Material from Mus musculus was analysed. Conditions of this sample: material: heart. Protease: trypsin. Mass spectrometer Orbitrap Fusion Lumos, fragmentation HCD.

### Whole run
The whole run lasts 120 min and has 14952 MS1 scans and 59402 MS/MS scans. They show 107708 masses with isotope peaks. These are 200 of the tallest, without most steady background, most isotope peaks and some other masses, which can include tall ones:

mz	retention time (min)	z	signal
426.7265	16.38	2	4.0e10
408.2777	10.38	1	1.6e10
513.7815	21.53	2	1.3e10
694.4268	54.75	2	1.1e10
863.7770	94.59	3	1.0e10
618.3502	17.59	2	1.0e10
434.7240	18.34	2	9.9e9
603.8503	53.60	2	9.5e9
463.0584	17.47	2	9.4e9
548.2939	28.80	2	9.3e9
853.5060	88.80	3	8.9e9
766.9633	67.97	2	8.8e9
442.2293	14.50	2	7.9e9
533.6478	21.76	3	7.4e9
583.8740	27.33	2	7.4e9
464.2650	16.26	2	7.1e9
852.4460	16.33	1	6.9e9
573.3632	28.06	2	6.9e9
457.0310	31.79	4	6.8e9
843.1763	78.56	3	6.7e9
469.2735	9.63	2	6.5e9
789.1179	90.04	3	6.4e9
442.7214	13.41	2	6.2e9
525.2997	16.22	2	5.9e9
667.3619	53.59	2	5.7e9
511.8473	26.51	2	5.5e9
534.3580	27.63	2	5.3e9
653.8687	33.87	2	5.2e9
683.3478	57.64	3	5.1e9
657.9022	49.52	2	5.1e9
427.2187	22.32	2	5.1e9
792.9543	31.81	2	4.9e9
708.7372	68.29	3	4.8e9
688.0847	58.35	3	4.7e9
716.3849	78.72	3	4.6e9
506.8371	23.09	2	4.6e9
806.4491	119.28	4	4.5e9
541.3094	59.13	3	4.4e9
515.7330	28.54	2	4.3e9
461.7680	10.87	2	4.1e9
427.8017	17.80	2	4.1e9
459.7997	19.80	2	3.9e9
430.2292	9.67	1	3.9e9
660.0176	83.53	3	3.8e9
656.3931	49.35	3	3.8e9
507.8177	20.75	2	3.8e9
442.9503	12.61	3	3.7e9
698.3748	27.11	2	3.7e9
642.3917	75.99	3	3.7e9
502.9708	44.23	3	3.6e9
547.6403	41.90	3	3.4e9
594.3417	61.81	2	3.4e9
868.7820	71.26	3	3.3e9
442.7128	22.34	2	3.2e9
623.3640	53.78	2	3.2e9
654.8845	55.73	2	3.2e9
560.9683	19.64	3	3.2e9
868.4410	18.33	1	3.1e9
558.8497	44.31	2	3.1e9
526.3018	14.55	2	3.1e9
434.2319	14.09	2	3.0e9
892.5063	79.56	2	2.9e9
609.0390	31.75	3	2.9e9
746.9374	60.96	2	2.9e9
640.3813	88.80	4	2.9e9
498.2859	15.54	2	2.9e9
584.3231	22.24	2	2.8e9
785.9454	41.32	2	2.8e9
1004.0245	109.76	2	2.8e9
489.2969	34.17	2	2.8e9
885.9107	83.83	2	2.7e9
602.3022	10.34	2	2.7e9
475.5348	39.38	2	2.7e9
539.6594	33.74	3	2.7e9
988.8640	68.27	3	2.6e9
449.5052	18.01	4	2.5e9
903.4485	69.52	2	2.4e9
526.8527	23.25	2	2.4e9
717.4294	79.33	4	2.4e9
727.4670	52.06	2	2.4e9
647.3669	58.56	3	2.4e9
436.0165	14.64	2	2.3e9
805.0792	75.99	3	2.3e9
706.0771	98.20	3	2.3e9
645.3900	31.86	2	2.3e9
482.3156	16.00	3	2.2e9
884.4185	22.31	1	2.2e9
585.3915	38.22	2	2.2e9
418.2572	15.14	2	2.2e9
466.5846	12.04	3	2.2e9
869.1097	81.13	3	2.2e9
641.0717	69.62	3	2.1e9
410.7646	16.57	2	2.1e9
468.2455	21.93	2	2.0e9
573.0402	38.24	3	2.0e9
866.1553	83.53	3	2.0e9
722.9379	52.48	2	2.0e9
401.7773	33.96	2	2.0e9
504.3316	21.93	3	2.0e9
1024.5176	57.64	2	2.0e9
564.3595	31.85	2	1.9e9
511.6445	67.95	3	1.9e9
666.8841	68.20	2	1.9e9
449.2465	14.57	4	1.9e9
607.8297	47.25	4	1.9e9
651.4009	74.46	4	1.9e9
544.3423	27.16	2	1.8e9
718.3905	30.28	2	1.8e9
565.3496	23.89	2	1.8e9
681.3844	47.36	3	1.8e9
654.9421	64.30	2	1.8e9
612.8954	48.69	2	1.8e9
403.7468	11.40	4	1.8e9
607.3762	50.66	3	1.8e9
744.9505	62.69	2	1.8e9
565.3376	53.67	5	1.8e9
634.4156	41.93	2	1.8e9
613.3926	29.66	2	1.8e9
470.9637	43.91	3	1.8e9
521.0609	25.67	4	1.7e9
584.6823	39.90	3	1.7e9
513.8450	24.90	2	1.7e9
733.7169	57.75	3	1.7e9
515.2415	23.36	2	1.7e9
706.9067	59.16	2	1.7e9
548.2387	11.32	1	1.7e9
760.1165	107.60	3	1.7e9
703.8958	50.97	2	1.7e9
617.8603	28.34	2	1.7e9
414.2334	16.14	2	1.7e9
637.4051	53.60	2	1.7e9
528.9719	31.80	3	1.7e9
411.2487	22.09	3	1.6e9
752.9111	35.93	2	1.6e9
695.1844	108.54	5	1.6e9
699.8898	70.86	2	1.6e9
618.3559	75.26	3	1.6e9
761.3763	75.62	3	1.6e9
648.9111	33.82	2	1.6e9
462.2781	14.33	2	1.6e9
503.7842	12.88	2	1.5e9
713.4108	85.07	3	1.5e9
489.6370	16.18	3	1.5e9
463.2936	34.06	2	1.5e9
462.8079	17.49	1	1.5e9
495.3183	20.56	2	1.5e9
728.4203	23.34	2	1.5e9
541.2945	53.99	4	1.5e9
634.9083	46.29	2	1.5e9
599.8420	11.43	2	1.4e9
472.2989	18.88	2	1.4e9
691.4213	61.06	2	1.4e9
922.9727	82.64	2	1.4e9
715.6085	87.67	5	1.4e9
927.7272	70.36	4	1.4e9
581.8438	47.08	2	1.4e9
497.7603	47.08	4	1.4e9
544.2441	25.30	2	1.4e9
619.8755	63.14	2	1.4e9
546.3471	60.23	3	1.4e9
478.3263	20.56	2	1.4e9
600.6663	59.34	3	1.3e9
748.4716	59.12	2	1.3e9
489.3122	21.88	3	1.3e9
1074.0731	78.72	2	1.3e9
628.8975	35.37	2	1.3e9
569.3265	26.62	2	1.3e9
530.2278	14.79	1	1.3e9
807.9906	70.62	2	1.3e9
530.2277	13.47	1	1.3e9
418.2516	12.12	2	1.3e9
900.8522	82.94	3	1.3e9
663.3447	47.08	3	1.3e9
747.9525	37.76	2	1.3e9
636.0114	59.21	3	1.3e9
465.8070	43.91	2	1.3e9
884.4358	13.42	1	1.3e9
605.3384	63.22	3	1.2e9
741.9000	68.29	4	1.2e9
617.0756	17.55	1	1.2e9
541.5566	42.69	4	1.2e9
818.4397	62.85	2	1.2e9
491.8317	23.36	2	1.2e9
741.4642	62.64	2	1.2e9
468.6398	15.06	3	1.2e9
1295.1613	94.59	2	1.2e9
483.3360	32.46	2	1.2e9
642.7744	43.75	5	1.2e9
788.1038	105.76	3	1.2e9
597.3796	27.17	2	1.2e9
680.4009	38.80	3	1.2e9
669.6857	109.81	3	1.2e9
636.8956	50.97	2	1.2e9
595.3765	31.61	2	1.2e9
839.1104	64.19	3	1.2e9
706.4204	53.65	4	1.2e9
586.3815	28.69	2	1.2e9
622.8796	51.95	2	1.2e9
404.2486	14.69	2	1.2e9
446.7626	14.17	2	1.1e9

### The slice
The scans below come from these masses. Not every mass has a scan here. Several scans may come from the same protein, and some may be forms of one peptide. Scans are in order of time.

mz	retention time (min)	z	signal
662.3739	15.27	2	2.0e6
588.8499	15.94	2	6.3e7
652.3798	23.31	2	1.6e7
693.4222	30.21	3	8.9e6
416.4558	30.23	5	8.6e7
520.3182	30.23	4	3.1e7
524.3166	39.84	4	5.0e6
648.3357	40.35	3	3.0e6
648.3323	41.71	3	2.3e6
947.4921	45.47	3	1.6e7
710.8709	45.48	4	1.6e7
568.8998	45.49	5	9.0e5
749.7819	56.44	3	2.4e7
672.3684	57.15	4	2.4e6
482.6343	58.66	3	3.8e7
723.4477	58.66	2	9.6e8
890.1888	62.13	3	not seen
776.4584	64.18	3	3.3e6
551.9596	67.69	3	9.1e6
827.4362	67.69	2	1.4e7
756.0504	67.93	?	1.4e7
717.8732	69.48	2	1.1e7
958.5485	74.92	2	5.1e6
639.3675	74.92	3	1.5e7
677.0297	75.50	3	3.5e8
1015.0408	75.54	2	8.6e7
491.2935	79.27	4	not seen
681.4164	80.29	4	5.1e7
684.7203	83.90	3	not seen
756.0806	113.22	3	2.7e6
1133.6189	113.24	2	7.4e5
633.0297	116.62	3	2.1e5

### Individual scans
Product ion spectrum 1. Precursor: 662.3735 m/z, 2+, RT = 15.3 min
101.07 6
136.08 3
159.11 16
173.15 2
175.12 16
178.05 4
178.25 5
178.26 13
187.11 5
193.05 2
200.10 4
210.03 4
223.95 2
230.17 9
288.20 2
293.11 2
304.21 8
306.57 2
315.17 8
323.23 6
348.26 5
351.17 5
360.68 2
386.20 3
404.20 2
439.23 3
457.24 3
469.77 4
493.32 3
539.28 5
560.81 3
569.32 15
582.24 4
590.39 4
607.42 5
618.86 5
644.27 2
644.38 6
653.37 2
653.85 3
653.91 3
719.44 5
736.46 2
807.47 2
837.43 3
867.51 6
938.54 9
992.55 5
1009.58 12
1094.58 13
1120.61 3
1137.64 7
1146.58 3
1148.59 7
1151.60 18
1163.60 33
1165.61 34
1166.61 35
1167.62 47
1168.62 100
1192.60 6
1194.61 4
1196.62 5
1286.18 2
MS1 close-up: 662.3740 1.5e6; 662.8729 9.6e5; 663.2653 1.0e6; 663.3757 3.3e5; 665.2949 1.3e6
Interpreted peaks:
* 175.12 = y1
* 607.42 = y2
* 736.46 = y3
* 867.51 = y4
* 938.54 = y5
* 469.77 = y5 2+
* 1009.58 = y6
* 1137.64 = y7
* 569.32 = y7 2+
* 618.86 = y8 2+
* 187.11 = b2
* 315.17 = b3
* 386.20 = b4
* 457.24 = b5
* 590.39 = y2-NH3
* 719.44 = y3-NH3
* 992.55 = y6-NH3
* 1120.61 = y7-NH3
* 560.81 = y7-NH3 2+
* 439.23 = b5-H2O
* 159.11 = a2
* 653.37 = prec-H2O 2+
* 653.85 = prec-NH3 2+
* 101.07 = immonium Q
Peptide matches:
1. SVQAAMEK[+304.2071]R (almost certain)
Source protein: Delta(3,5)-Delta(2,4)-dienoyl-CoA isomerase, mitochondrial (Ech1, O35459)

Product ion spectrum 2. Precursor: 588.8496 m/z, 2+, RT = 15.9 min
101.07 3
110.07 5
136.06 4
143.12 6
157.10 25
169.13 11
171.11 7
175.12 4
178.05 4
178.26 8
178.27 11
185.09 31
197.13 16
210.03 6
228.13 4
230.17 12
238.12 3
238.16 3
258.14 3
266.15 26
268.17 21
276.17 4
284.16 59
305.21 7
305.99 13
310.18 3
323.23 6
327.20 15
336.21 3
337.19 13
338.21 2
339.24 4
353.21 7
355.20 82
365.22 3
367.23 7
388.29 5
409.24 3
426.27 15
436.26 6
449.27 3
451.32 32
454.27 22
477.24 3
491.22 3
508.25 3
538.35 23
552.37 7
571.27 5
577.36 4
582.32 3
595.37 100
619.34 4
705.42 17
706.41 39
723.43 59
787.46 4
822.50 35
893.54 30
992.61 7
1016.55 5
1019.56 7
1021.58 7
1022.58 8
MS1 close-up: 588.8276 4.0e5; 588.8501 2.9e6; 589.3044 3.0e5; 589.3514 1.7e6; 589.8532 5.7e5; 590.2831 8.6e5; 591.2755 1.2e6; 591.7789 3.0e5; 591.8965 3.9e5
Interpreted peaks:
* 451.32 = y1
* 538.35 = y2
* 595.37 = y3
* 723.43 = y4
* 822.50 = y5
* 893.54 = y6
* 992.61 = y7
* 185.09 = b2
* 284.16 = b3
* 355.20 = b4
* 454.27 = b5
* 582.32 = b6
* 577.36 = y3-H2O
* 705.42 = y4-H2O
* 706.41 = y4-NH3
* 353.21 = y4-H2O 2+
* 266.15 = b3-H2O
* 337.19 = b4-H2O
* 436.26 = b5-H2O
* 157.10 = a2
* 327.20 = a4
* 426.27 = a5
* 143.12 = int(VA-CO)
* 169.13 = int(PV-CO)
* 171.11 = int(VA)
* 197.13 = int(PV)
* 228.13 = int(VQ)
* 268.17 = int(PVA)
* 367.23 = int(PVAV)
* 101.07 = immonium Q
* 305.21 = tag ion
Peptide matches:
1. SPVAVQGSK[+304.2071] (almost certain)
Source protein: Delta(3,5)-Delta(2,4)-dienoyl-CoA isomerase, mitochondrial (Ech1, O35459)

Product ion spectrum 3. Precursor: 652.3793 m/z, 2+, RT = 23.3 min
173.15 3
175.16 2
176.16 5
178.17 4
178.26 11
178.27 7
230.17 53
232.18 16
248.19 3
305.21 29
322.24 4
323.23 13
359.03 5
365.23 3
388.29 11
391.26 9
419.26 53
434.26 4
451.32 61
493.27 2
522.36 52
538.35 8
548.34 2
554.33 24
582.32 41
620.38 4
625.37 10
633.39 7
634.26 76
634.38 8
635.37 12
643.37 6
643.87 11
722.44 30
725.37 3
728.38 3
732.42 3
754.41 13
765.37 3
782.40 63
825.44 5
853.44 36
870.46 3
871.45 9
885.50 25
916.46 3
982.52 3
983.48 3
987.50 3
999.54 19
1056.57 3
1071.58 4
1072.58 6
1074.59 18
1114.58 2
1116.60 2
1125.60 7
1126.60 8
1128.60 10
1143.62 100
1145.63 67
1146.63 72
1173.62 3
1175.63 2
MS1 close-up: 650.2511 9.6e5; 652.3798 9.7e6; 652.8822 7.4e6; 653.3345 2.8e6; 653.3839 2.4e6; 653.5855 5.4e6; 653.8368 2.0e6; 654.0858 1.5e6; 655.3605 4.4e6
Interpreted peaks:
* 451.32 = y1
* 522.36 = y2
* 722.44 = y4
* 885.50 = y5
* 419.26 = b2
* 582.32 = b3
* 782.40 = b5
* 853.44 = b6
* 633.39 = y3-H2O
* 634.38 = y3-NH3
* 391.26 = a2
* 554.33 = a3
* 754.41 = a5
* 825.44 = a6
* 643.37 = prec-H2O 2+
* 643.87 = prec-NH3 2+
* 305.21 = tag ion
Peptide matches:
1. [+304.2071]-GGYAEAK[+304.2071] (about even)

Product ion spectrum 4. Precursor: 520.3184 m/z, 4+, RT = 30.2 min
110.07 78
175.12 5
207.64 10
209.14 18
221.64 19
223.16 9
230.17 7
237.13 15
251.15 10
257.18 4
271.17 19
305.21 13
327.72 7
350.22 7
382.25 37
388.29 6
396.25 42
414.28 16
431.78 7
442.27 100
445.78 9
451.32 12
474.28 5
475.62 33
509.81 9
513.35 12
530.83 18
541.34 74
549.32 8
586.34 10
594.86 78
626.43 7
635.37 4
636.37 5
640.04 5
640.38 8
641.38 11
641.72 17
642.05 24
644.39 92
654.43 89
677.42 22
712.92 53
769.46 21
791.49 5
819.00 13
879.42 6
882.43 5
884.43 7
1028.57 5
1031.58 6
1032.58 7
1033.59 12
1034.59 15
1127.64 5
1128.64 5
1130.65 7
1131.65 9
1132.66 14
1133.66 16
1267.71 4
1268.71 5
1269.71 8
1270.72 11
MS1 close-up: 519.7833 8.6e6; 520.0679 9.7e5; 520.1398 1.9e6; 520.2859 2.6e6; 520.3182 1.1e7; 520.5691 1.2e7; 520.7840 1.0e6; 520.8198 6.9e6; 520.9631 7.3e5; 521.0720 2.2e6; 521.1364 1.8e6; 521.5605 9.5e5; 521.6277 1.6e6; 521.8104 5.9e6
Interpreted peaks:
* 451.32 = y1
* 677.42 = y3
* 474.28 = y5 2+
* 530.83 = y6 2+
* 594.86 = y7 2+
* 644.39 = y8 2+
* 712.92 = y9 2+
* 475.62 = y9 3+
* 769.46 = y10 2+
* 819.00 = y11 2+
* 442.27 = b1
* 221.64 = b1 2+
* 541.34 = b2
* 271.17 = b2 2+
* 654.43 = b3
* 327.72 = b3 2+
* 791.49 = b4
* 396.25 = b4 2+
* 445.78 = b5 2+
* 509.81 = b6 2+
* 586.34 = y7-NH3 2+
* 414.28 = a1
* 513.35 = a2
* 626.43 = a3
* 209.14 = int(HV-CO)
* 223.16 = int(LH-CO)
* 237.13 = int(HV)
* 251.15 = int(LH)
* 350.22 = int(VLH)
* 110.07 = immonium H
* 305.21 = tag ion
Peptide matches:
1. [+304.2071]-HVLHVQLNRPEK[+304.2071] (almost certain)
Source protein: Delta(3,5)-Delta(2,4)-dienoyl-CoA isomerase, mitochondrial (Ech1, O35459)

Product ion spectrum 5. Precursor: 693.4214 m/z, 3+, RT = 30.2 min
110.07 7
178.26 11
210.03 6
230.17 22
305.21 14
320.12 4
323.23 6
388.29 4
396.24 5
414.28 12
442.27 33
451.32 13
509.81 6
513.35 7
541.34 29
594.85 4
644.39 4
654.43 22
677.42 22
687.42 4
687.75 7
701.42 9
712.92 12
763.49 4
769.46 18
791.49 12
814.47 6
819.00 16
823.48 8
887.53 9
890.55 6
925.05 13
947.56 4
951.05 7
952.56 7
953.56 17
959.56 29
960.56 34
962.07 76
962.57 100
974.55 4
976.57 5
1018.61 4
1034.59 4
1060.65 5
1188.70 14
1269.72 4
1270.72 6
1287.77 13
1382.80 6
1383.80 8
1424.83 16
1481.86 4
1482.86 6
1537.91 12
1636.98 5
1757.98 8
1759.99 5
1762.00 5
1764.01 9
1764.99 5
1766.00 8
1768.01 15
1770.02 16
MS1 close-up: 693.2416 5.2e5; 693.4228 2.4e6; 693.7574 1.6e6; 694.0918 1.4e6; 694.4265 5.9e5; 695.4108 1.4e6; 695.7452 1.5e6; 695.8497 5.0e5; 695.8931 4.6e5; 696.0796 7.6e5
Same neutral mass as scan 4, in a different charge state and at about the same time. Recurring here: scan 4's b6 2+, y1, y3, y7 2+, y8 2+, y9 2+, y10 2+ and y11 2+.
Interpreted peaks:
* 451.32 = y1
* 677.42 = y3
* 947.56 = y5
* 1060.65 = y6
* 1188.70 = y7
* 594.85 = y7 2+
* 1287.77 = y8
* 644.39 = y8 2+
* 1424.83 = y9
* 712.92 = y9 2+
* 1537.91 = y10
* 769.46 = y10 2+
* 1636.98 = y11
* 819.00 = y11 2+
* 442.27 = b1
* 541.34 = b2
* 654.43 = b3
* 791.49 = b4
* 396.24 = b4 2+
* 890.55 = b5
* 1018.61 = b6
* 509.81 = b6 2+
* 701.42 = b9 2+
* 814.47 = b11 2+
* 1481.86 = b10-NH3
* 414.28 = a1
* 513.35 = a2
* 763.49 = a4
* 687.42 = prec-H2O 3+
* 687.75 = prec-NH3 3+
* 110.07 = immonium H
* 305.21 = tag ion
* 1482.86 = b10-NH3 iso1
Peptide matches:
1. [+304.2071]-HVLHVQLNRPEK[+304.2071] (almost certain)
Source protein: Delta(3,5)-Delta(2,4)-dienoyl-CoA isomerase, mitochondrial (Ech1, O35459)

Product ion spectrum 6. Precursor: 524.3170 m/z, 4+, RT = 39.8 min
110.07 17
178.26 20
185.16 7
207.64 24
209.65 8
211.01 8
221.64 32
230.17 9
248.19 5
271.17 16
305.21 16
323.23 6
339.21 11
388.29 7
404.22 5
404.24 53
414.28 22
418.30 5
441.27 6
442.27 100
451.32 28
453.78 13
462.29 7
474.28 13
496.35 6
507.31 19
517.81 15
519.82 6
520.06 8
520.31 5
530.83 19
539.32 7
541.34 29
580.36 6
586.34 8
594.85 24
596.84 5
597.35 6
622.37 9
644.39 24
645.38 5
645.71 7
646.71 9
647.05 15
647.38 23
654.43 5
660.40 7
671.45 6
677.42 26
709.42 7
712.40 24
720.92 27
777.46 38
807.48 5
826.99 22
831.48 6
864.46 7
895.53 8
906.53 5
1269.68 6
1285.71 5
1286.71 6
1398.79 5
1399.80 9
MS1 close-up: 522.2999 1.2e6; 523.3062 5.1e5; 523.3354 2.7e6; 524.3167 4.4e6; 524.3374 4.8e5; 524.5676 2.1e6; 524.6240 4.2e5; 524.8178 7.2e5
Relative to scan 4, the neutral mass is about 15.99 Da heavier. Shared peaks include that scan's b2 2+, b3, y1, y3, y5 2+, y6 2+, y7 2+ and y8 2+. Moved by the same mass, divided by the ion's charge: that scan's b4 to 807.48, b4 2+ to 404.24, b5 2+ to 453.78, b6 2+ to 517.81, y9 2+ to 720.92.
Interpreted peaks:
* 451.32 = y1
* 580.36 = y2
* 677.42 = y3
* 339.21 = y3 2+
* 474.28 = y5 2+
* 530.83 = y6 2+
* 594.85 = y7 2+
* 644.39 = y8 2+
* 720.92 = y9 2+
* 777.46 = y10 2+
* 826.99 = y11 2+
* 442.27 = b1
* 221.64 = b1 2+
* 541.34 = b2
* 271.17 = b2 2+
* 654.43 = b3
* 807.48 = b4
* 404.24 = b4 2+
* 453.78 = b5 2+
* 517.81 = b6 2+
* 709.42 = b9 2+
* 586.34 = y7-NH3 2+
* 712.40 = y9-NH3 2+
* 622.37 = b8-H2O 2+
* 414.28 = a1
* 519.82 = prec-H2O 4+
* 520.06 = prec-NH3 4+
* 110.07 = immonium H
* 305.21 = tag ion
* 520.31 = prec-NH3 4+ iso1
Peptide matches:
1. [+304.2071]-HVLH[+15.9949]VQLNRPEK[+304.2071] (highly likely)
Source protein: Delta(3,5)-Delta(2,4)-dienoyl-CoA isomerase, mitochondrial (Ech1, O35459)

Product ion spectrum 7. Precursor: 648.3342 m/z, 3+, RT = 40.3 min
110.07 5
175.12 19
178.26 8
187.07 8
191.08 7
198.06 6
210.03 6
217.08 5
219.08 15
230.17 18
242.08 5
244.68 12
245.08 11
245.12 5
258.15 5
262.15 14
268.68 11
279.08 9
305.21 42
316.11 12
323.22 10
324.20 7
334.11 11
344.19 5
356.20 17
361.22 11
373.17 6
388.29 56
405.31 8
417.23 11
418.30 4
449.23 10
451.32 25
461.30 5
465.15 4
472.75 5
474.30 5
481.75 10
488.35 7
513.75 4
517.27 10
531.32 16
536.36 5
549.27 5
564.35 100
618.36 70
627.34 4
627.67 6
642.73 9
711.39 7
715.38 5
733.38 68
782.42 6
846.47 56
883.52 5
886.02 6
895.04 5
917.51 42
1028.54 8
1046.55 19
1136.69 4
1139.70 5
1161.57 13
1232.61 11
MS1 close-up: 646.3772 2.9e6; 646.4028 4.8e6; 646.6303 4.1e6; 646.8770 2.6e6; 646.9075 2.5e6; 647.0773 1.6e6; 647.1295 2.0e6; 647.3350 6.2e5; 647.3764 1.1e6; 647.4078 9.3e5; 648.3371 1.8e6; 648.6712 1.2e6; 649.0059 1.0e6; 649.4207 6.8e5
Interpreted peaks:
* 175.12 = y1
* 262.15 = y2
* 361.22 = y3
* 474.30 = y4
* 531.32 = y5
* 618.36 = y6
* 733.38 = y7
* 846.47 = y8
* 917.51 = y9
* 1046.55 = y10
* 1161.57 = y11
* 1232.61 = y12
* 564.35 = b2
* 711.39 = b3
* 356.20 = b3 2+
* 782.42 = b4
* 449.23 = b5 2+
* 513.75 = b6 2+
* 549.27 = b7 2+
* 245.12 = y2-NH3
* 344.19 = y3-NH3
* 715.38 = y7-H2O
* 1028.54 = y10-H2O
* 405.31 = a1
* 536.36 = a2
* 187.07 = int(AD)
* 191.08 = int(M[+15.9949]A-CO)
* 217.08 = int(DE-CO)
* 219.08 = int(M[+15.9949]A)
* 245.08 = int(DE)
* 258.15 = int(SGL)
* 279.08 = int(MM[+15.9949])
* 316.11 = int(ADE)
* 334.11 = int(M[+15.9949]AD)
* 373.17 = int(LDSG)
* 465.15 = int(MM[+15.9949]AD)
* 305.21 = tag ion
Peptide matches:
1. K[+304.2071]MM[+15.9949]ADEALDSGLVSR (more likely than not)
2. [+304.2071]-KMM[+15.9949]ADEALDSGLVSR (less likely)
Localization is not certain.
Source protein: Delta(3,5)-Delta(2,4)-dienoyl-CoA isomerase, mitochondrial (Ech1, O35459)

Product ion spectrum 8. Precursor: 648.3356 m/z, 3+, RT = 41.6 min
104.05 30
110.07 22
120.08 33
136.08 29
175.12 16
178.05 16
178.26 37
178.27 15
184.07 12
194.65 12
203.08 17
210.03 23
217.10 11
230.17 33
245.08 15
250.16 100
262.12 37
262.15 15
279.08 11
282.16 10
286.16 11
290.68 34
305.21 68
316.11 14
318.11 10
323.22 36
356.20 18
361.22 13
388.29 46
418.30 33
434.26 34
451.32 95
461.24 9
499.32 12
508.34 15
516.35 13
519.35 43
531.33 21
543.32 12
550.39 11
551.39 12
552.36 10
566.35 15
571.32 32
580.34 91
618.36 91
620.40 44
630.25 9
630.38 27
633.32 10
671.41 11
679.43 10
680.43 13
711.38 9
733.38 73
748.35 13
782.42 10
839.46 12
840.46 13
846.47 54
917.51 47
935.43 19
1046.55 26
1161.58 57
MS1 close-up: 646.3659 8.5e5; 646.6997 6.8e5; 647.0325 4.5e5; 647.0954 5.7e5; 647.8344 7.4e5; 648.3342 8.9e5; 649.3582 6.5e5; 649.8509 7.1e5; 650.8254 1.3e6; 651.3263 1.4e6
Interpreted peaks:
* 175.12 = y1
* 262.15 = y2
* 361.22 = y3
* 531.33 = y5
* 618.36 = y6
* 733.38 = y7
* 846.47 = y8
* 917.51 = y9
* 1046.55 = y10
* 1161.58 = y11
* 580.34 = b2
* 290.68 = b2 2+
* 711.38 = b3
* 356.20 = b3 2+
* 782.42 = b4
* 516.35 = b2-CH4SO
* 282.16 = b2-NH3 2+
* 316.11 = int(ADE)
* 318.11 = int(MAD)
* 104.05 = immonium M
* 305.21 = tag ion
Peptide matches:
1. K[+304.2071]M[+15.9949]MADEALDSGLVSR (highly likely)
Source protein: Delta(3,5)-Delta(2,4)-dienoyl-CoA isomerase, mitochondrial (Ech1, O35459)

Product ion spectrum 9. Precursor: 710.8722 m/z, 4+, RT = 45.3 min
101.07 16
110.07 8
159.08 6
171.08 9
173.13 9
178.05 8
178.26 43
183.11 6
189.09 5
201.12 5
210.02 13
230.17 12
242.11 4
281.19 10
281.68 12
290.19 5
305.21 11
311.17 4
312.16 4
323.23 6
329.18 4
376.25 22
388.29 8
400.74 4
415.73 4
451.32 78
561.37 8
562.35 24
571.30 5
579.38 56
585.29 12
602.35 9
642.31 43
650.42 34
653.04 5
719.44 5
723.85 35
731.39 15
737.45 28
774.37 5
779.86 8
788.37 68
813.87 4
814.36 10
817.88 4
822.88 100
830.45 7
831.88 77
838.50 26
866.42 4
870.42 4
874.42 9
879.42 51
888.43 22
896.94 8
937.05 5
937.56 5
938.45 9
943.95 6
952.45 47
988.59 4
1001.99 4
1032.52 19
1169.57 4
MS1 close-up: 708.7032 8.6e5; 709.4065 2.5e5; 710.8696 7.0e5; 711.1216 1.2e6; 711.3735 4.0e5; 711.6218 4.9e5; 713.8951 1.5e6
Interpreted peaks:
* 451.32 = y1
* 579.38 = y2
* 290.19 = y2 2+
* 650.42 = y3
* 737.45 = y4
* 838.50 = y5
* 937.56 = y6
* 376.25 = b1
* 602.35 = b3
* 731.39 = b4
* 830.45 = b5
* 1032.52 = b7
* 1169.57 = b8
* 585.29 = b8 2+
* 642.31 = b9 2+
* 723.85 = b10 2+
* 788.37 = b11 2+
* 831.88 = b12 2+
* 888.43 = b13 2+
* 952.45 = b14 2+
* 1001.99 = b15 2+
* 561.37 = y2-H2O
* 562.35 = y2-NH3
* 281.68 = y2-NH3 2+
* 719.44 = y4-H2O
* 779.86 = b11-NH3 2+
* 822.88 = b12-H2O 2+
* 879.42 = b13-H2O 2+
* 943.95 = b14-NH3 2+
* 159.08 = int(SA)
* 171.08 = int(TS-H2O)
* 173.13 = int(SI-CO)
* 183.11 = int(SI-H2O)
* 189.09 = int(TS)
* 201.12 = int(SI)
* 311.17 = int(SIQ-H2O)
* 329.18 = int(SIQ)
* 101.07 = immonium Q
* 110.07 = immonium H
* 305.21 = tag ion
Peptide matches:
1. [+304.2071]-APEEVSDHNYESIQVTSAQK[+304.2071] (almost certain)
Source protein: Delta(3,5)-Delta(2,4)-dienoyl-CoA isomerase, mitochondrial (Ech1, O35459)

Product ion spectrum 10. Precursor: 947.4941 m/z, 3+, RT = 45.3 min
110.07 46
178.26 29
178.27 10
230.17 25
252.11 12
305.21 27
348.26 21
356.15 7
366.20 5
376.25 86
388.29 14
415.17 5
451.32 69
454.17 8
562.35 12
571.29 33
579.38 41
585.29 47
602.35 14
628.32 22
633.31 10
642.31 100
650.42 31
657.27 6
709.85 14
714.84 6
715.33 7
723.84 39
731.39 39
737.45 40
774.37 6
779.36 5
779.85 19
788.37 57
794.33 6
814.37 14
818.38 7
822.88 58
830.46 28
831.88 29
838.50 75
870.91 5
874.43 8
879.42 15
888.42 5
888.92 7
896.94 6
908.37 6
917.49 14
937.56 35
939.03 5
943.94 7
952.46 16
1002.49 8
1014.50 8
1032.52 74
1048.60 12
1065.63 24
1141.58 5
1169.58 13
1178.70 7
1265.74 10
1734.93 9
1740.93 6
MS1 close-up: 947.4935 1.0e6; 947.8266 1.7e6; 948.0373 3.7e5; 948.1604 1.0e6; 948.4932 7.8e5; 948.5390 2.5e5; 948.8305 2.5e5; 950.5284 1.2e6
Same neutral mass as scan 9, at another charge and at about the same time. Shared peaks include that scan's b13 2+, b14 2+, y1, y2, y3, y4, y5 and y6.
Interpreted peaks:
* 451.32 = y1
* 579.38 = y2
* 650.42 = y3
* 737.45 = y4
* 838.50 = y5
* 937.56 = y6
* 1065.63 = y7
* 1178.70 = y8
* 1265.74 = y9
* 376.25 = b1
* 602.35 = b3
* 731.39 = b4
* 830.46 = b5
* 917.49 = b6
* 1032.52 = b7
* 1169.58 = b8
* 585.29 = b8 2+
* 642.31 = b9 2+
* 723.84 = b10 2+
* 788.37 = b11 2+
* 831.88 = b12 2+
* 888.42 = b13 2+
* 952.46 = b14 2+
* 562.35 = y2-NH3
* 1048.60 = y7-NH3
* 633.31 = b9-H2O 2+
* 714.84 = b10-H2O 2+
* 715.33 = b10-NH3 2+
* 779.36 = b11-H2O 2+
* 779.85 = b11-NH3 2+
* 822.88 = b12-H2O 2+
* 879.42 = b13-H2O 2+
* 943.94 = b14-NH3 2+
* 348.26 = a1
* 1141.58 = a8
* 252.11 = int(HN)
* 356.15 = int(PEE)
* 415.17 = int(HNY)
* 454.17 = int(SDHN)
* 657.27 = int(PEEVSD)
* 110.07 = immonium H
* 305.21 = tag ion
* 888.92 = b13 2+ iso1
Peptide matches:
1. [+304.2071]-APEEVSDHNYESIQVTSAQK[+304.2071] (almost certain)
Source protein: Delta(3,5)-Delta(2,4)-dienoyl-CoA isomerase, mitochondrial (Ech1, O35459)

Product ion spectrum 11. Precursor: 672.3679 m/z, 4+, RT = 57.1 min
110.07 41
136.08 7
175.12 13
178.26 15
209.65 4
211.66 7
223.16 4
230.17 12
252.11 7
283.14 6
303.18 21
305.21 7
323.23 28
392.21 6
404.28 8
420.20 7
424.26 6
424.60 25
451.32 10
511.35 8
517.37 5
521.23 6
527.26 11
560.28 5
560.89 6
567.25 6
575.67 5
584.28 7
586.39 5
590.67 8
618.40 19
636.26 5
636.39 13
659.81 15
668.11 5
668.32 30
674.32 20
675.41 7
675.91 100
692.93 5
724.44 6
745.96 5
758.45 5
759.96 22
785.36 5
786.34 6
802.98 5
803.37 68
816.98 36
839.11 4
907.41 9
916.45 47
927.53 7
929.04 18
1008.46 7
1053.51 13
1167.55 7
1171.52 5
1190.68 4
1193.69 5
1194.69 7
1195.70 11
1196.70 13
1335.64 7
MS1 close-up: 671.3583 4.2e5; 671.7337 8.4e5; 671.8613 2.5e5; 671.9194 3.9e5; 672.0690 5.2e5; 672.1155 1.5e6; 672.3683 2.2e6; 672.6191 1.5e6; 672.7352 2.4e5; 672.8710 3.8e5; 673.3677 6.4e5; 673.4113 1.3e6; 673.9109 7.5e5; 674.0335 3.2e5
Interpreted peaks: no ion series assigned
Peptide matches: no peptide assigned

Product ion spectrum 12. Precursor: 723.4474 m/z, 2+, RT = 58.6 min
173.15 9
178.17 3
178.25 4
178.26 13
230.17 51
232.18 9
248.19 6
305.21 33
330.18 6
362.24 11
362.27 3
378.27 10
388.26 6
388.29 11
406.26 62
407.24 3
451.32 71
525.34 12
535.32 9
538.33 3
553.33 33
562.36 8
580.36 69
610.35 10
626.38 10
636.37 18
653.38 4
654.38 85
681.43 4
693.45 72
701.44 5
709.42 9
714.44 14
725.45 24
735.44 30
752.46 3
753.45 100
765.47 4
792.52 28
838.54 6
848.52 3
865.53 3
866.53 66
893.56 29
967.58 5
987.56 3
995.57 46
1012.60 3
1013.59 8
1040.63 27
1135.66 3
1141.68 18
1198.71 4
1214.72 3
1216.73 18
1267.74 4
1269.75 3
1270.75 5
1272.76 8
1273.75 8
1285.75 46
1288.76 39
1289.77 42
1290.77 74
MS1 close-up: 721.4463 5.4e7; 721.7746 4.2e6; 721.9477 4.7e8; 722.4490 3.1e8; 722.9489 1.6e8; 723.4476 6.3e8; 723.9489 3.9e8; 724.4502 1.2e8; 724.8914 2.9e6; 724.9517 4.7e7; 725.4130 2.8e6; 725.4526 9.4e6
Interpreted peaks:
* 451.32 = y1
* 580.36 = y2
* 693.45 = y3
* 792.52 = y4
* 893.56 = y5
* 1040.63 = y6
* 406.26 = b1
* 553.33 = b2
* 654.38 = b3
* 753.45 = b4
* 866.53 = b5
* 995.57 = b6
* 562.36 = y2-H2O
* 535.32 = b2-H2O
* 636.37 = b3-H2O
* 735.44 = b4-H2O
* 848.52 = b5-H2O
* 378.27 = a1
* 525.34 = a2
* 626.38 = a3
* 725.45 = a4
* 838.54 = a5
* 967.58 = a6
* 714.44 = prec-H2O 2+
* 305.21 = tag ion
Peptide matches:
1. [+304.2071]-TFTVIEK[+304.2071] (almost certain)
Source protein: Delta(3,5)-Delta(2,4)-dienoyl-CoA isomerase, mitochondrial (Ech1, O35459)

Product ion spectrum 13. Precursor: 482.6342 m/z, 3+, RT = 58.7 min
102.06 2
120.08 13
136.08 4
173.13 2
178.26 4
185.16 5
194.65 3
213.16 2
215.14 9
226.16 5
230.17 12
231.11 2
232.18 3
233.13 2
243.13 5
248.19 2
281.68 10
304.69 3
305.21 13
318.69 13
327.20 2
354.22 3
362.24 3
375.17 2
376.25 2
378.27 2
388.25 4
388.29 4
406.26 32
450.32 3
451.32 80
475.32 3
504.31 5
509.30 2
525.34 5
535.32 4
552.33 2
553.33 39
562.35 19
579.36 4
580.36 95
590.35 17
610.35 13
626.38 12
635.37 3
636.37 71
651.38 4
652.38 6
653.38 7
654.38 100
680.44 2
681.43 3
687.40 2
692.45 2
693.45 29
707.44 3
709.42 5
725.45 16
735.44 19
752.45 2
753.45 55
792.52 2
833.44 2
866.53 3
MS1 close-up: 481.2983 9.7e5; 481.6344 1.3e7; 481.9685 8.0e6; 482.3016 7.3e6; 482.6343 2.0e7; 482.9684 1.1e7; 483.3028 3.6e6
The same neutral mass as scan 12, in a different charge state and at about the same time. The peaks in common include that scan's b2, b3, b4, b5, y1, y2, y3 and y4.
Interpreted peaks:
* 451.32 = y1
* 226.16 = y1 2+
* 580.36 = y2
* 693.45 = y3
* 792.52 = y4
* 406.26 = b1
* 553.33 = b2
* 654.38 = b3
* 753.45 = b4
* 866.53 = b5
* 562.35 = y2-H2O
* 281.68 = y2-H2O 2+
* 388.25 = y4-NH3 2+
* 535.32 = b2-H2O
* 636.37 = b3-H2O
* 735.44 = b4-H2O
* 378.27 = a1
* 525.34 = a2
* 626.38 = a3
* 725.45 = a4
* 185.16 = int(VI-CO)
* 213.16 = int(VI)
* 215.14 = int(IE-CO)
* 243.13 = int(IE)
* 102.06 = immonium E
* 120.08 = immonium F
* 305.21 = tag ion
Peptide matches:
1. [+304.2071]-TFTVIEK[+304.2071] (almost certain)
Source protein: Delta(3,5)-Delta(2,4)-dienoyl-CoA isomerase, mitochondrial (Ech1, O35459)

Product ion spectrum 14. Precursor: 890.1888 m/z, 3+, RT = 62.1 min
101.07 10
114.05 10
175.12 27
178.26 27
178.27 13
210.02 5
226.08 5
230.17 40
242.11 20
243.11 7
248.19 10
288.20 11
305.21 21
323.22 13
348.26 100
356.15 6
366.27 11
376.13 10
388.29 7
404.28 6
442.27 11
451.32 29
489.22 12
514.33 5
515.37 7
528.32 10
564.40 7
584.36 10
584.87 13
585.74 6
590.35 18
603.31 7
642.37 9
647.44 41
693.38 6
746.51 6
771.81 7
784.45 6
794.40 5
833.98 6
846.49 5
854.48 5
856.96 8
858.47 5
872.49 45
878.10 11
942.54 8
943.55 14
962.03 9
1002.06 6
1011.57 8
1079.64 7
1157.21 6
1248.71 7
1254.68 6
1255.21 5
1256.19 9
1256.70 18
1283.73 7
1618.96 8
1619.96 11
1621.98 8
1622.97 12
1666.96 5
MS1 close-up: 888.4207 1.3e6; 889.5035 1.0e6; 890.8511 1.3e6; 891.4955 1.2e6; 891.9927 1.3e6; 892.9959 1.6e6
Interpreted peaks:
* 451.32 = y1
* 647.44 = y3
* 746.51 = y4
* 878.10 = y10 2+
* 1157.21 = y15 2+
* 771.81 = y15 3+
* 114.05 = b1
* 242.11 = b2
* 356.15 = b3
* 856.96 = b12 2+
* 962.03 = b14 2+
* 1011.57 = b15 2+
* 101.07 = immonium Q
* 305.21 = tag ion
Peptide matches:
1. [+42.0106]-AQNPSNMEPLRK[+304.2071]PLVPVK[+304.2071] (highly likely)
Source protein: Sulfotransferase (Q9R1S5)

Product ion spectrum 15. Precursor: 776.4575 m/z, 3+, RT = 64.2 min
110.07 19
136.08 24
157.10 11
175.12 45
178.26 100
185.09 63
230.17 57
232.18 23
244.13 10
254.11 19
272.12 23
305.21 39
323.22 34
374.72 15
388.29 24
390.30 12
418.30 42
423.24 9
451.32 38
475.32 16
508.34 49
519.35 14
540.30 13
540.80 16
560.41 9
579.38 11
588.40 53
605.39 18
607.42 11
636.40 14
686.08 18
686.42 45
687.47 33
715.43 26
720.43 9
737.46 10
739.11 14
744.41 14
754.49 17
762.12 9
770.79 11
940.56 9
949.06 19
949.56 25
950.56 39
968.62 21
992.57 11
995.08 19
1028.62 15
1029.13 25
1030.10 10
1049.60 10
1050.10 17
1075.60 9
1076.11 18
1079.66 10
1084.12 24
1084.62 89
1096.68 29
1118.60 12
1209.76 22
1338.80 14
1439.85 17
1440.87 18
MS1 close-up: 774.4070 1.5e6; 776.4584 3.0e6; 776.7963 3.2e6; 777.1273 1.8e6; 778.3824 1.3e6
Interpreted peaks:
* 175.12 = y1
* 607.42 = y2
* 754.49 = y3
* 968.62 = y5
* 1096.68 = y6
* 1209.76 = y7
* 1338.80 = y8
* 1439.85 = y9
* 720.43 = y9 2+
* 1028.62 = y12 2+
* 686.08 = y12 3+
* 185.09 = b2
* 272.12 = b3
* 1118.60 = b8
* 737.46 = y3-NH3
* 1079.66 = y6-NH3
* 254.11 = b3-H2O
* 157.10 = a2
* 244.13 = a3
* 770.79 = prec-NH3 3+
* 305.21 = tag ion
* 1029.13 = y12 2+ iso1
Peptide matches:
1. [+42.0106]-AASPSK[+304.2071]TEIQTIFK[+304.2071]R (almost certain)
Source protein: ADP-ribosylation factor GTPase-activating protein 2 (Arfgap2, Q99K28)

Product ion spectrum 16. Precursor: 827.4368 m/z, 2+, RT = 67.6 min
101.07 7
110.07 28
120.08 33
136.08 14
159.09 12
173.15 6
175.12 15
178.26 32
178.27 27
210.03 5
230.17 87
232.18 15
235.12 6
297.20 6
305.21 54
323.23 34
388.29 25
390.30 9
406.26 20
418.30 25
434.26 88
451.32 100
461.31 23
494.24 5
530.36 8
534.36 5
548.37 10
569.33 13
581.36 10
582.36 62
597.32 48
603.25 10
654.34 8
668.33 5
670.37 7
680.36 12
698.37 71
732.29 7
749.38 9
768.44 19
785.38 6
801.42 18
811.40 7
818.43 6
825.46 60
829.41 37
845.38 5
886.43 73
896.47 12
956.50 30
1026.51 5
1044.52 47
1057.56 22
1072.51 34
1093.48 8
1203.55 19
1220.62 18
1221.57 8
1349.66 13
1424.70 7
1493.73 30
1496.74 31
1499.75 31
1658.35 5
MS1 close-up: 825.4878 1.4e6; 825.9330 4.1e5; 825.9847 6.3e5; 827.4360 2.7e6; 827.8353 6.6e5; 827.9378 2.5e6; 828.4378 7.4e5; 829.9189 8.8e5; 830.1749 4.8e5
Interpreted peaks:
* 451.32 = y1
* 582.36 = y2
* 768.44 = y3
* 825.46 = y4
* 956.50 = y5
* 1057.56 = y6
* 1220.62 = y7
* 434.26 = b1
* 597.32 = b2
* 698.37 = b3
* 829.41 = b4
* 886.43 = b5
* 1072.51 = b6
* 1203.55 = b7
* 680.36 = b3-H2O
* 811.40 = b4-H2O
* 406.26 = a1
* 569.33 = a2
* 670.37 = a3
* 801.42 = a4
* 1044.52 = a6
* 818.43 = prec-H2O 2+
* 136.08 = immonium Y
* 159.09 = immonium W
* 305.21 = tag ion
Peptide matches:
1. [+304.2071]-EYTMGWMK[+304.2071] (almost certain)
Source protein: NAD-dependent protein deacetylase sirtuin-2 (Sirt2, Q8VDQ8)

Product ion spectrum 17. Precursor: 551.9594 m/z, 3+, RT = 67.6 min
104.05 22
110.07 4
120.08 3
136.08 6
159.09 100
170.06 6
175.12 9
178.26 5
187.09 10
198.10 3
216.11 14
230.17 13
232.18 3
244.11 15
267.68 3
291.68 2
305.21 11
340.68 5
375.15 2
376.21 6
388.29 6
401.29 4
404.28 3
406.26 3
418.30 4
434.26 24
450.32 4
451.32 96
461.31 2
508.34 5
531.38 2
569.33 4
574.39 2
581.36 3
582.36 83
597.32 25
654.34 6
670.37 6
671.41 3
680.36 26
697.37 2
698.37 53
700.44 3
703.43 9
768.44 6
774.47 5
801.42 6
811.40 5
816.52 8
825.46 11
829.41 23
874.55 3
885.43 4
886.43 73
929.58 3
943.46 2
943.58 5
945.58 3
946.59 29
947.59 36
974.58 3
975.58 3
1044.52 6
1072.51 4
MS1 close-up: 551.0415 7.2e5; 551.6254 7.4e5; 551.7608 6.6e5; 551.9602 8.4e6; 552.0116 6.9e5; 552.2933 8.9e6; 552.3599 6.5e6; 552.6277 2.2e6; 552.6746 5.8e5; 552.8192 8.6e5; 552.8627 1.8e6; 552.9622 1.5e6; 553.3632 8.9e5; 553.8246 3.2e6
The same neutral mass as scan 16, in a different charge state and at about the same time. The peaks in common include that scan's b3, b4, b5, b6, y1, y2, y3 and y4.
Interpreted peaks:
* 451.32 = y1
* 582.36 = y2
* 291.68 = y2 2+
* 768.44 = y3
* 825.46 = y4
* 434.26 = b1
* 597.32 = b2
* 698.37 = b3
* 829.41 = b4
* 886.43 = b5
* 1072.51 = b6
* 376.21 = y3-NH3 2+
* 680.36 = b3-H2O
* 811.40 = b4-H2O
* 406.26 = a1
* 569.33 = a2
* 670.37 = a3
* 801.42 = a4
* 1044.52 = a6
* 216.11 = int(GW-CO)
* 244.11 = int(GW)
* 375.15 = int(MGW)
* 104.05 = immonium M
* 136.08 = immonium Y
* 159.09 = immonium W
* 305.21 = tag ion
Peptide matches:
1. [+304.2071]-EYTMGWMK[+304.2071] (almost certain)
Source protein: NAD-dependent protein deacetylase sirtuin-2 (Sirt2, Q8VDQ8)

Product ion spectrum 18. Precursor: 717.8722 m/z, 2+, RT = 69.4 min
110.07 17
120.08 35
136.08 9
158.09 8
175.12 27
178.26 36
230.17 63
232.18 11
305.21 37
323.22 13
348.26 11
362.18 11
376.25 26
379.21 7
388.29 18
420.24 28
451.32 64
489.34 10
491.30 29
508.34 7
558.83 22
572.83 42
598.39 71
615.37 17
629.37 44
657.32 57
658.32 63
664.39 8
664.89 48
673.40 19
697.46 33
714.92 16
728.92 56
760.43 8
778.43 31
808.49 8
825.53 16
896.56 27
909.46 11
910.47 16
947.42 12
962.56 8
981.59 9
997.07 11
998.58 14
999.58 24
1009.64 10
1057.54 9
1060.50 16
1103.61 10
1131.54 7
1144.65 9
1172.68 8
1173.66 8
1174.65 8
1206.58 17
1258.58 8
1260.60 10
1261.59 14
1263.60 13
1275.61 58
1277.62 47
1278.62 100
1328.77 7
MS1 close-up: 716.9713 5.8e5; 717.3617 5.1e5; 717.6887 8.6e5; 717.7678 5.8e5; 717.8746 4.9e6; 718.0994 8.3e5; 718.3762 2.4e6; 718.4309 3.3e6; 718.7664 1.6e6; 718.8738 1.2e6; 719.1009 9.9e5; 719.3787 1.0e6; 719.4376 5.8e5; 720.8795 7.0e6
Interpreted peaks:
* 175.12 = y1
* 379.21 = y3
* 657.32 = y5
* 376.25 = b1
* 489.34 = b2
* 778.43 = b5
* 909.46 = b6
* 158.09 = y1-NH3
* 362.18 = y3-NH3
* 348.26 = a1
* 120.08 = immonium F
* 305.21 = tag ion
Peptide matches:
1. [+304.2071]-AISSDMFFGR (almost certain)
Source protein: ADP-ribosylation factor GTPase-activating protein 2 (Arfgap2, Q99K28)

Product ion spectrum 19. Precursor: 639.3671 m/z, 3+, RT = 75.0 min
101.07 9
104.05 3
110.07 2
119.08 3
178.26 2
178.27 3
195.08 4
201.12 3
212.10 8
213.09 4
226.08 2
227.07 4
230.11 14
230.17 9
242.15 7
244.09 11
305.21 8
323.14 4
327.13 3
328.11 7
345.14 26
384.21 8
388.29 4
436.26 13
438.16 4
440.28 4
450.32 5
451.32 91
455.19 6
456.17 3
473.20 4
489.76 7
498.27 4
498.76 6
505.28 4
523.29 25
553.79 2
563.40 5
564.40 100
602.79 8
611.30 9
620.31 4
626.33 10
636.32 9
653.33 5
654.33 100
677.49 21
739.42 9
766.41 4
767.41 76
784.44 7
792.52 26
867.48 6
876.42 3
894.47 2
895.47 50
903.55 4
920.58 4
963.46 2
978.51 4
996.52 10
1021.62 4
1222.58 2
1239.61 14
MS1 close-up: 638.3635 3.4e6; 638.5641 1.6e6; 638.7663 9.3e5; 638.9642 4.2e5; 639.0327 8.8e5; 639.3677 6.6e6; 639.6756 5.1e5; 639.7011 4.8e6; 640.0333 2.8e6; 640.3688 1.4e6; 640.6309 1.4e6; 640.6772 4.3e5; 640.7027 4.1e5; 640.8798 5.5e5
Interpreted peaks:
* 451.32 = y1
* 564.40 = y2
* 677.49 = y3
* 792.52 = y4
* 920.58 = y5
* 1021.62 = y6
* 436.26 = b1
* 523.29 = b2
* 654.33 = b3
* 767.41 = b4
* 895.47 = b5
* 996.52 = b6
* 1239.61 = b8
* 903.55 = y5-NH3
* 505.28 = b2-H2O
* 636.32 = b3-H2O
* 978.51 = b6-H2O
* 1222.58 = b8-NH3
* 626.33 = a3
* 739.42 = a4
* 867.48 = a5
* 212.10 = int(QT-H2O)
* 230.11 = int(QT)
* 242.15 = int(LQ)
* 244.09 = int(QD)
* 327.13 = int(TQD-H2O)
* 345.14 = int(TQD)
* 473.20 = int(QTQD)
* 101.07 = immonium Q
* 104.05 = immonium M
* 305.21 = tag ion
Peptide matches:
1. [+304.2071]-MSMLQTQDIIK[+304.2071] (almost certain)
Source protein: Delta(3,5)-Delta(2,4)-dienoyl-CoA isomerase, mitochondrial (Ech1, O35459)

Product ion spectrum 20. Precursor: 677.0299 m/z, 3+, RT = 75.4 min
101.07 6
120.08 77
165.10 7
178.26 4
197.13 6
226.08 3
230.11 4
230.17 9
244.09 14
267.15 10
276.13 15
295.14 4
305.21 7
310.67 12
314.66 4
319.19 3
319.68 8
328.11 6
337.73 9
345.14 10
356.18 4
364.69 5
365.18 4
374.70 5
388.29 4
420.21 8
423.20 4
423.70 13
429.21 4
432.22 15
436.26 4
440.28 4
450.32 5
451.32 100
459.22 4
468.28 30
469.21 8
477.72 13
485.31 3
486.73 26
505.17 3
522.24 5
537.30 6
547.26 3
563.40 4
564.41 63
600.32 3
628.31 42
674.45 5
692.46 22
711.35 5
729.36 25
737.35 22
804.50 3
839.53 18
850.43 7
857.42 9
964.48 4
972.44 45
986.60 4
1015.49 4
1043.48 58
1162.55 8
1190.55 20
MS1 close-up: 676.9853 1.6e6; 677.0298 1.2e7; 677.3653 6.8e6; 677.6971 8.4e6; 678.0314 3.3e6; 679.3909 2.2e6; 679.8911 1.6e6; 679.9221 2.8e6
Interpreted peaks:
* 451.32 = y1
* 564.41 = y2
* 692.46 = y3
* 839.53 = y4
* 986.60 = y5
* 468.28 = b1
* 628.31 = b2
* 729.36 = b3
* 857.42 = b4
* 972.44 = b5
* 1043.48 = b6
* 1190.55 = b7
* 674.45 = y3-H2O
* 711.35 = b3-H2O
* 440.28 = a1
* 600.32 = a2
* 1015.49 = a6
* 1162.55 = a7
* 230.11 = int(TQ)
* 244.09 = int(QD)
* 267.15 = int(FF-CO)
* 276.13 = int(FQ)
* 295.14 = int(FF)
* 345.14 = int(TQD)
* 423.20 = int(FFQ)
* 505.17 = int(C[+57.0215]TQD)
* 101.07 = immonium Q
* 120.08 = immonium F
* 305.21 = tag ion
Peptide matches:
1. [+304.2071]-YC[+57.0215]TQDAFFQIK[+304.2071] (almost certain)
Source protein: Delta(3,5)-Delta(2,4)-dienoyl-CoA isomerase, mitochondrial (Ech1, O35459)

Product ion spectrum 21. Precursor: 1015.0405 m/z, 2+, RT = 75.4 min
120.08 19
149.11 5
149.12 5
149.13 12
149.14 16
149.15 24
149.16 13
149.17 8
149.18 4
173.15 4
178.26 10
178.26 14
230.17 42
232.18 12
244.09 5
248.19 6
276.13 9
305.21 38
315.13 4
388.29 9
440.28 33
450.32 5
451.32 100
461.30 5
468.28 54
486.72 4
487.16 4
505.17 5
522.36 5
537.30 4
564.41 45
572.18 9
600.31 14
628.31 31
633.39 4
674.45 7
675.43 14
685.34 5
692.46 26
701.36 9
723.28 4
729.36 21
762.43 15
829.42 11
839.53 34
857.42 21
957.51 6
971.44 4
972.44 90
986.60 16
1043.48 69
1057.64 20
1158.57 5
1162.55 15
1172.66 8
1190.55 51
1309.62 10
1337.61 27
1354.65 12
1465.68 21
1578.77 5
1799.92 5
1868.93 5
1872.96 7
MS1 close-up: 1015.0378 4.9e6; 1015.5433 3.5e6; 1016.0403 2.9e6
The same neutral mass as scan 20, at another charge and at about the same time. Recurring here: that scan's b5, b6, b7, y1, y2, y3, y4 and y5.
Interpreted peaks:
* 451.32 = y1
* 564.41 = y2
* 692.46 = y3
* 839.53 = y4
* 986.60 = y5
* 1057.64 = y6
* 1172.66 = y7
* 468.28 = b1
* 628.31 = b2
* 729.36 = b3
* 857.42 = b4
* 972.44 = b5
* 1043.48 = b6
* 1190.55 = b7
* 1337.61 = b8
* 1465.68 = b9
* 1578.77 = b10
* 674.45 = y3-H2O
* 675.43 = y3-NH3
* 440.28 = a1
* 600.31 = a2
* 701.36 = a3
* 829.42 = a4
* 1162.55 = a7
* 1309.62 = a8
* 244.09 = int(QD)
* 276.13 = int(FQ)
* 315.13 = int(QDA)
* 505.17 = int(C[+57.0215]TQD)
* 120.08 = immonium F
* 305.21 = tag ion
Peptide matches:
1. [+304.2071]-YC[+57.0215]TQDAFFQIK[+304.2071] (almost certain)
Source protein: Delta(3,5)-Delta(2,4)-dienoyl-CoA isomerase, mitochondrial (Ech1, O35459)

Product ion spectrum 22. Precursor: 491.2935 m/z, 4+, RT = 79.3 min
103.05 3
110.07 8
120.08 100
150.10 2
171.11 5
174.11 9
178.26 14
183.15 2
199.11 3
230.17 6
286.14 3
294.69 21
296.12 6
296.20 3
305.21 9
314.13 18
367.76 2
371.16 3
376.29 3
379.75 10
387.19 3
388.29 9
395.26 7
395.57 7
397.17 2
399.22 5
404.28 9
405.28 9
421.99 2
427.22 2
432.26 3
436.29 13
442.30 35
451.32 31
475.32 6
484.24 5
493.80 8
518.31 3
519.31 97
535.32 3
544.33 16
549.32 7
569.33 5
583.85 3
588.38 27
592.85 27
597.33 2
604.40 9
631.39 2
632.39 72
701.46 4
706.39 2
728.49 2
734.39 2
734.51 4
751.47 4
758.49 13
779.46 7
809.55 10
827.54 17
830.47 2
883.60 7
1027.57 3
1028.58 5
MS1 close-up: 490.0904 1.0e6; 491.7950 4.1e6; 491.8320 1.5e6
Interpreted peaks:
* 451.32 = y1
* 588.38 = y2
* 294.69 = y2 2+
* 701.46 = y3
* 758.49 = y4
* 379.75 = y4 2+
* 436.29 = y5 2+
* 110.07 = immonium H
* 120.08 = immonium F
* 305.21 = tag ion
Peptide matches:
1. [+304.2071]-AFTRSSHLGIHK[+304.2071] (more likely than not)
Source protein: OTTMUSG00000016588 protein (Zfp970, Q08BU3), if the peptide is right

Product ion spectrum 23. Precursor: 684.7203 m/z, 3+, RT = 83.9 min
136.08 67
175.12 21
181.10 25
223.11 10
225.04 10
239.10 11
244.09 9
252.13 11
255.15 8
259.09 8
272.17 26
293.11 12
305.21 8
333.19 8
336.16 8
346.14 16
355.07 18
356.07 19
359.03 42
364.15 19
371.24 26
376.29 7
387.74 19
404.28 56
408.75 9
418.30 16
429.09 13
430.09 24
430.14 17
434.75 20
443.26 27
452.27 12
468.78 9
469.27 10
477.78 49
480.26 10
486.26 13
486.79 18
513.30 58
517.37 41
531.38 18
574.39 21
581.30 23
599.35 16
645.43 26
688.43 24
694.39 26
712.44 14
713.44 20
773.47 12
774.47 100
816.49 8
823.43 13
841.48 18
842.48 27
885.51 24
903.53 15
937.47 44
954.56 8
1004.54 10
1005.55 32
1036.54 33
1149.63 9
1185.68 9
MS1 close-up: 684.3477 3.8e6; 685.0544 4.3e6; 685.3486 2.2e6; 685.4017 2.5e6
Interpreted peaks:
* 175.12 = y1
* 333.19 = y3
* 480.26 = y4
* 581.30 = y5
* 694.39 = y6
* 823.43 = y7
* 937.47 = y8
* 1036.54 = y9
* 1149.63 = y10
* 404.28 = b1
* 517.37 = b2
* 574.39 = b3
* 688.43 = b4
* 816.49 = b5
* 903.53 = b6
* 885.51 = b6-H2O
* 376.29 = a1
* 336.16 = int(TFS)
* 305.21 = tag ion
Peptide matches:
1. [+304.2071]-VIGNQSLVNELTFSAR (almost certain)
Source protein: Delta(3,5)-Delta(2,4)-dienoyl-CoA isomerase, mitochondrial (Ech1, O35459)

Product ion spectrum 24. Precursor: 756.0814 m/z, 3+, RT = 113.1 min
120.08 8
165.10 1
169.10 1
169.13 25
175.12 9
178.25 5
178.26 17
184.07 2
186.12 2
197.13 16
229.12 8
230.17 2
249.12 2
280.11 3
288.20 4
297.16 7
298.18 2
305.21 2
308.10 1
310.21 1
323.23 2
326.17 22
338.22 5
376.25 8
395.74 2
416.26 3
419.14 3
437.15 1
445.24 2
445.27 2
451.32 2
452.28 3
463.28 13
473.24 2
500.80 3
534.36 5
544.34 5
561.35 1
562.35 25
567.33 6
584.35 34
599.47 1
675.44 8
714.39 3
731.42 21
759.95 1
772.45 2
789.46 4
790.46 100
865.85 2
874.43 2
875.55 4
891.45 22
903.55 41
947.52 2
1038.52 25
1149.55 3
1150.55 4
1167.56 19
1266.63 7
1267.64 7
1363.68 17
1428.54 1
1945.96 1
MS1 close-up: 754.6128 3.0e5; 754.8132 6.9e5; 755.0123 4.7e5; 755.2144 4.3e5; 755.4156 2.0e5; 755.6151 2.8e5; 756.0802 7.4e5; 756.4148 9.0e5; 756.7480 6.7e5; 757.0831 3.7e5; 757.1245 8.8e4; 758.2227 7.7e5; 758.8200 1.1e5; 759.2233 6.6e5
Interpreted peaks:
* 175.12 = y1
* 288.20 = y2
* 416.26 = y3
* 584.35 = y5
* 731.42 = y6
* 891.45 = y7
* 1038.52 = y8
* 1167.56 = y9
* 1266.63 = y10
* 1363.68 = y11
* 376.25 = b1
* 463.28 = b2
* 562.35 = b3
* 675.44 = b4
* 790.46 = b5
* 903.55 = b6
* 567.33 = y5-NH3
* 714.39 = y6-NH3
* 874.43 = y7-NH3
* 1149.55 = y9-H2O
* 445.27 = b2-H2O
* 544.34 = b3-H2O
* 772.45 = b5-H2O
* 534.36 = a3
* 875.55 = a6
* 169.10 = int(PA)
* 169.13 = int(PV-CO)
* 197.13 = int(PV)
* 229.12 = int(LD)
* 280.11 = int(FC[+57.0215]-CO)
* 297.16 = int(PAQ)
* 308.10 = int(FC[+57.0215])
* 310.21 = int(LPV)
* 326.17 = int(DLP)
* 419.14 = int(EFC[+57.0215]-H2O)
* 437.15 = int(EFC[+57.0215])
* 473.24 = int(PVEF)
* 120.08 = immonium F
* 305.21 = tag ion
* 1150.55 = y9-H2O iso1
* 1267.64 = y10 iso1
Peptide matches:
1. [+304.2071]-ASVLDLPVEFC[+57.0215]FPAQLR (almost certain)
Source protein: Muscular LMNA-interacting protein (Mlip, Q5FW52)

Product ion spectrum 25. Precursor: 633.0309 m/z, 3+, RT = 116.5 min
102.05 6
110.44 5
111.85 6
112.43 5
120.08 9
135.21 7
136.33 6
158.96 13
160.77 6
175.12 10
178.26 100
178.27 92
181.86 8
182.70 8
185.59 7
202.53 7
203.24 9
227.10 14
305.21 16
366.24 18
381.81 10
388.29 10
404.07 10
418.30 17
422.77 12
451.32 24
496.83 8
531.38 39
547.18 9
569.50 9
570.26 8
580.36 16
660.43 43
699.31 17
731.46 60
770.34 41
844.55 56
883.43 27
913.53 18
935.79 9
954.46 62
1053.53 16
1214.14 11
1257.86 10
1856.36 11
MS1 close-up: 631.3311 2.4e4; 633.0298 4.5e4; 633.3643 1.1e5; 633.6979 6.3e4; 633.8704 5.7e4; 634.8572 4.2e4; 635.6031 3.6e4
Interpreted peaks:
* 175.12 = y1
* 570.26 = y4
* 699.31 = y5
* 770.34 = y6
* 883.43 = y7
* 954.46 = y8
* 1053.53 = y9
* 418.30 = b1
* 531.38 = b2
* 660.43 = b3
* 731.46 = b4
* 844.55 = b5
* 102.05 = immonium E
* 305.21 = tag ion
Peptide matches:
1. [+304.2071]-LLEALVAIAEEEHR (almost certain)
Source protein: HEAT repeat-containing protein 5A (Heatr5a, Q5PRF0)

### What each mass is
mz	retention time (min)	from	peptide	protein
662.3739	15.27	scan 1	SVQAAMEK[+304.2071]R	Ech1
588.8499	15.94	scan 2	SPVAVQGSK[+304.2071]	Ech1
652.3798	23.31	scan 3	[+304.2071]-GGYAEAK[+304.2071] (uncertain)	-
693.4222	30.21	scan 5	[+304.2071]-HVLHVQLNRPEK[+304.2071]	Ech1
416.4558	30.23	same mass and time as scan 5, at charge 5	[+304.2071]-HVLHVQLNRPEK[+304.2071]	Ech1
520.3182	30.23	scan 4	[+304.2071]-HVLHVQLNRPEK[+304.2071]	Ech1
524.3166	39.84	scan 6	[+304.2071]-HVLH[+15.9949]VQLNRPEK[+304.2071]	Ech1
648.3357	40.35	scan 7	K[+304.2071]MM[+15.9949]ADEALDSGLVSR (site uncertain)	Ech1
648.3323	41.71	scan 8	K[+304.2071]M[+15.9949]MADEALDSGLVSR	Ech1
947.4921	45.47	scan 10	[+304.2071]-APEEVSDHNYESIQVTSAQK[+304.2071]	Ech1
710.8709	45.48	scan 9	[+304.2071]-APEEVSDHNYESIQVTSAQK[+304.2071]	Ech1
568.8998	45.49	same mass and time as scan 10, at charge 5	[+304.2071]-APEEVSDHNYESIQVTSAQK[+304.2071]	Ech1
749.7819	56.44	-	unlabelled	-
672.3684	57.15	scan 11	unlabelled	-
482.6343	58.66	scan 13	[+304.2071]-TFTVIEK[+304.2071]	Ech1
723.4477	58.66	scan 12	[+304.2071]-TFTVIEK[+304.2071]	Ech1
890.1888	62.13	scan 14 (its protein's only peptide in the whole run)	[+42.0106]-AQNPSNMEPLRK[+304.2071]PLVPVK[+304.2071]	Sulfotransferase (Q9R1S5) (rests on one peptide)
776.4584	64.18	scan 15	[+42.0106]-AASPSK[+304.2071]TEIQTIFK[+304.2071]R	Arfgap2
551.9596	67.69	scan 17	[+304.2071]-EYTMGWMK[+304.2071]	Sirt2
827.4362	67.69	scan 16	[+304.2071]-EYTMGWMK[+304.2071]	Sirt2
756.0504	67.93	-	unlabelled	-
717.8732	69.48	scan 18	[+304.2071]-AISSDMFFGR	Arfgap2
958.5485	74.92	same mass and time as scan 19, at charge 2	[+304.2071]-MSMLQTQDIIK[+304.2071]	Ech1
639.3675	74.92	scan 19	[+304.2071]-MSMLQTQDIIK[+304.2071]	Ech1
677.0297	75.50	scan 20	[+304.2071]-YC[+57.0215]TQDAFFQIK[+304.2071]	Ech1
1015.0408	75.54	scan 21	[+304.2071]-YC[+57.0215]TQDAFFQIK[+304.2071]	Ech1
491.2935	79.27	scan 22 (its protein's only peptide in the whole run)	[+304.2071]-AFTRSSHLGIHK[+304.2071] (uncertain)	Zfp970, if the peptide is right (rests on one peptide)
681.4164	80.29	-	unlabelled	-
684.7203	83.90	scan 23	[+304.2071]-VIGNQSLVNELTFSAR	Ech1
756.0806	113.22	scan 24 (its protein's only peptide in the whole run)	[+304.2071]-ASVLDLPVEFC[+57.0215]FPAQLR	Mlip (rests on one peptide)
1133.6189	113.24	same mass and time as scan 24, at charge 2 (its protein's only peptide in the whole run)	[+304.2071]-ASVLDLPVEFC[+57.0215]FPAQLR	Mlip (rests on one peptide)
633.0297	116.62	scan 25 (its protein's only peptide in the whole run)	[+304.2071]-LLEALVAIAEEEHR	Heatr5a (rests on one peptide)

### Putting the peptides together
- Scans 1, 2, 4, 5, 6, 7, 8, 9, 10, 12, 13, 19, 20, 21 and 23: 9 peptides of Delta(3,5)-Delta(2,4)-dienoyl-CoA isomerase, mitochondrial (Ech1, O35459). These scans cover residues 45-76, 151-157, 185-195, 214-244, 267-275 and 298-317 of its 327 residues.
- Scans 15 and 18: 2 peptides of ADP-ribosylation factor GTPase-activating protein 2 (Arfgap2, Q99K28). These scans cover residues 2-16 and 429-438 of its 520 residues.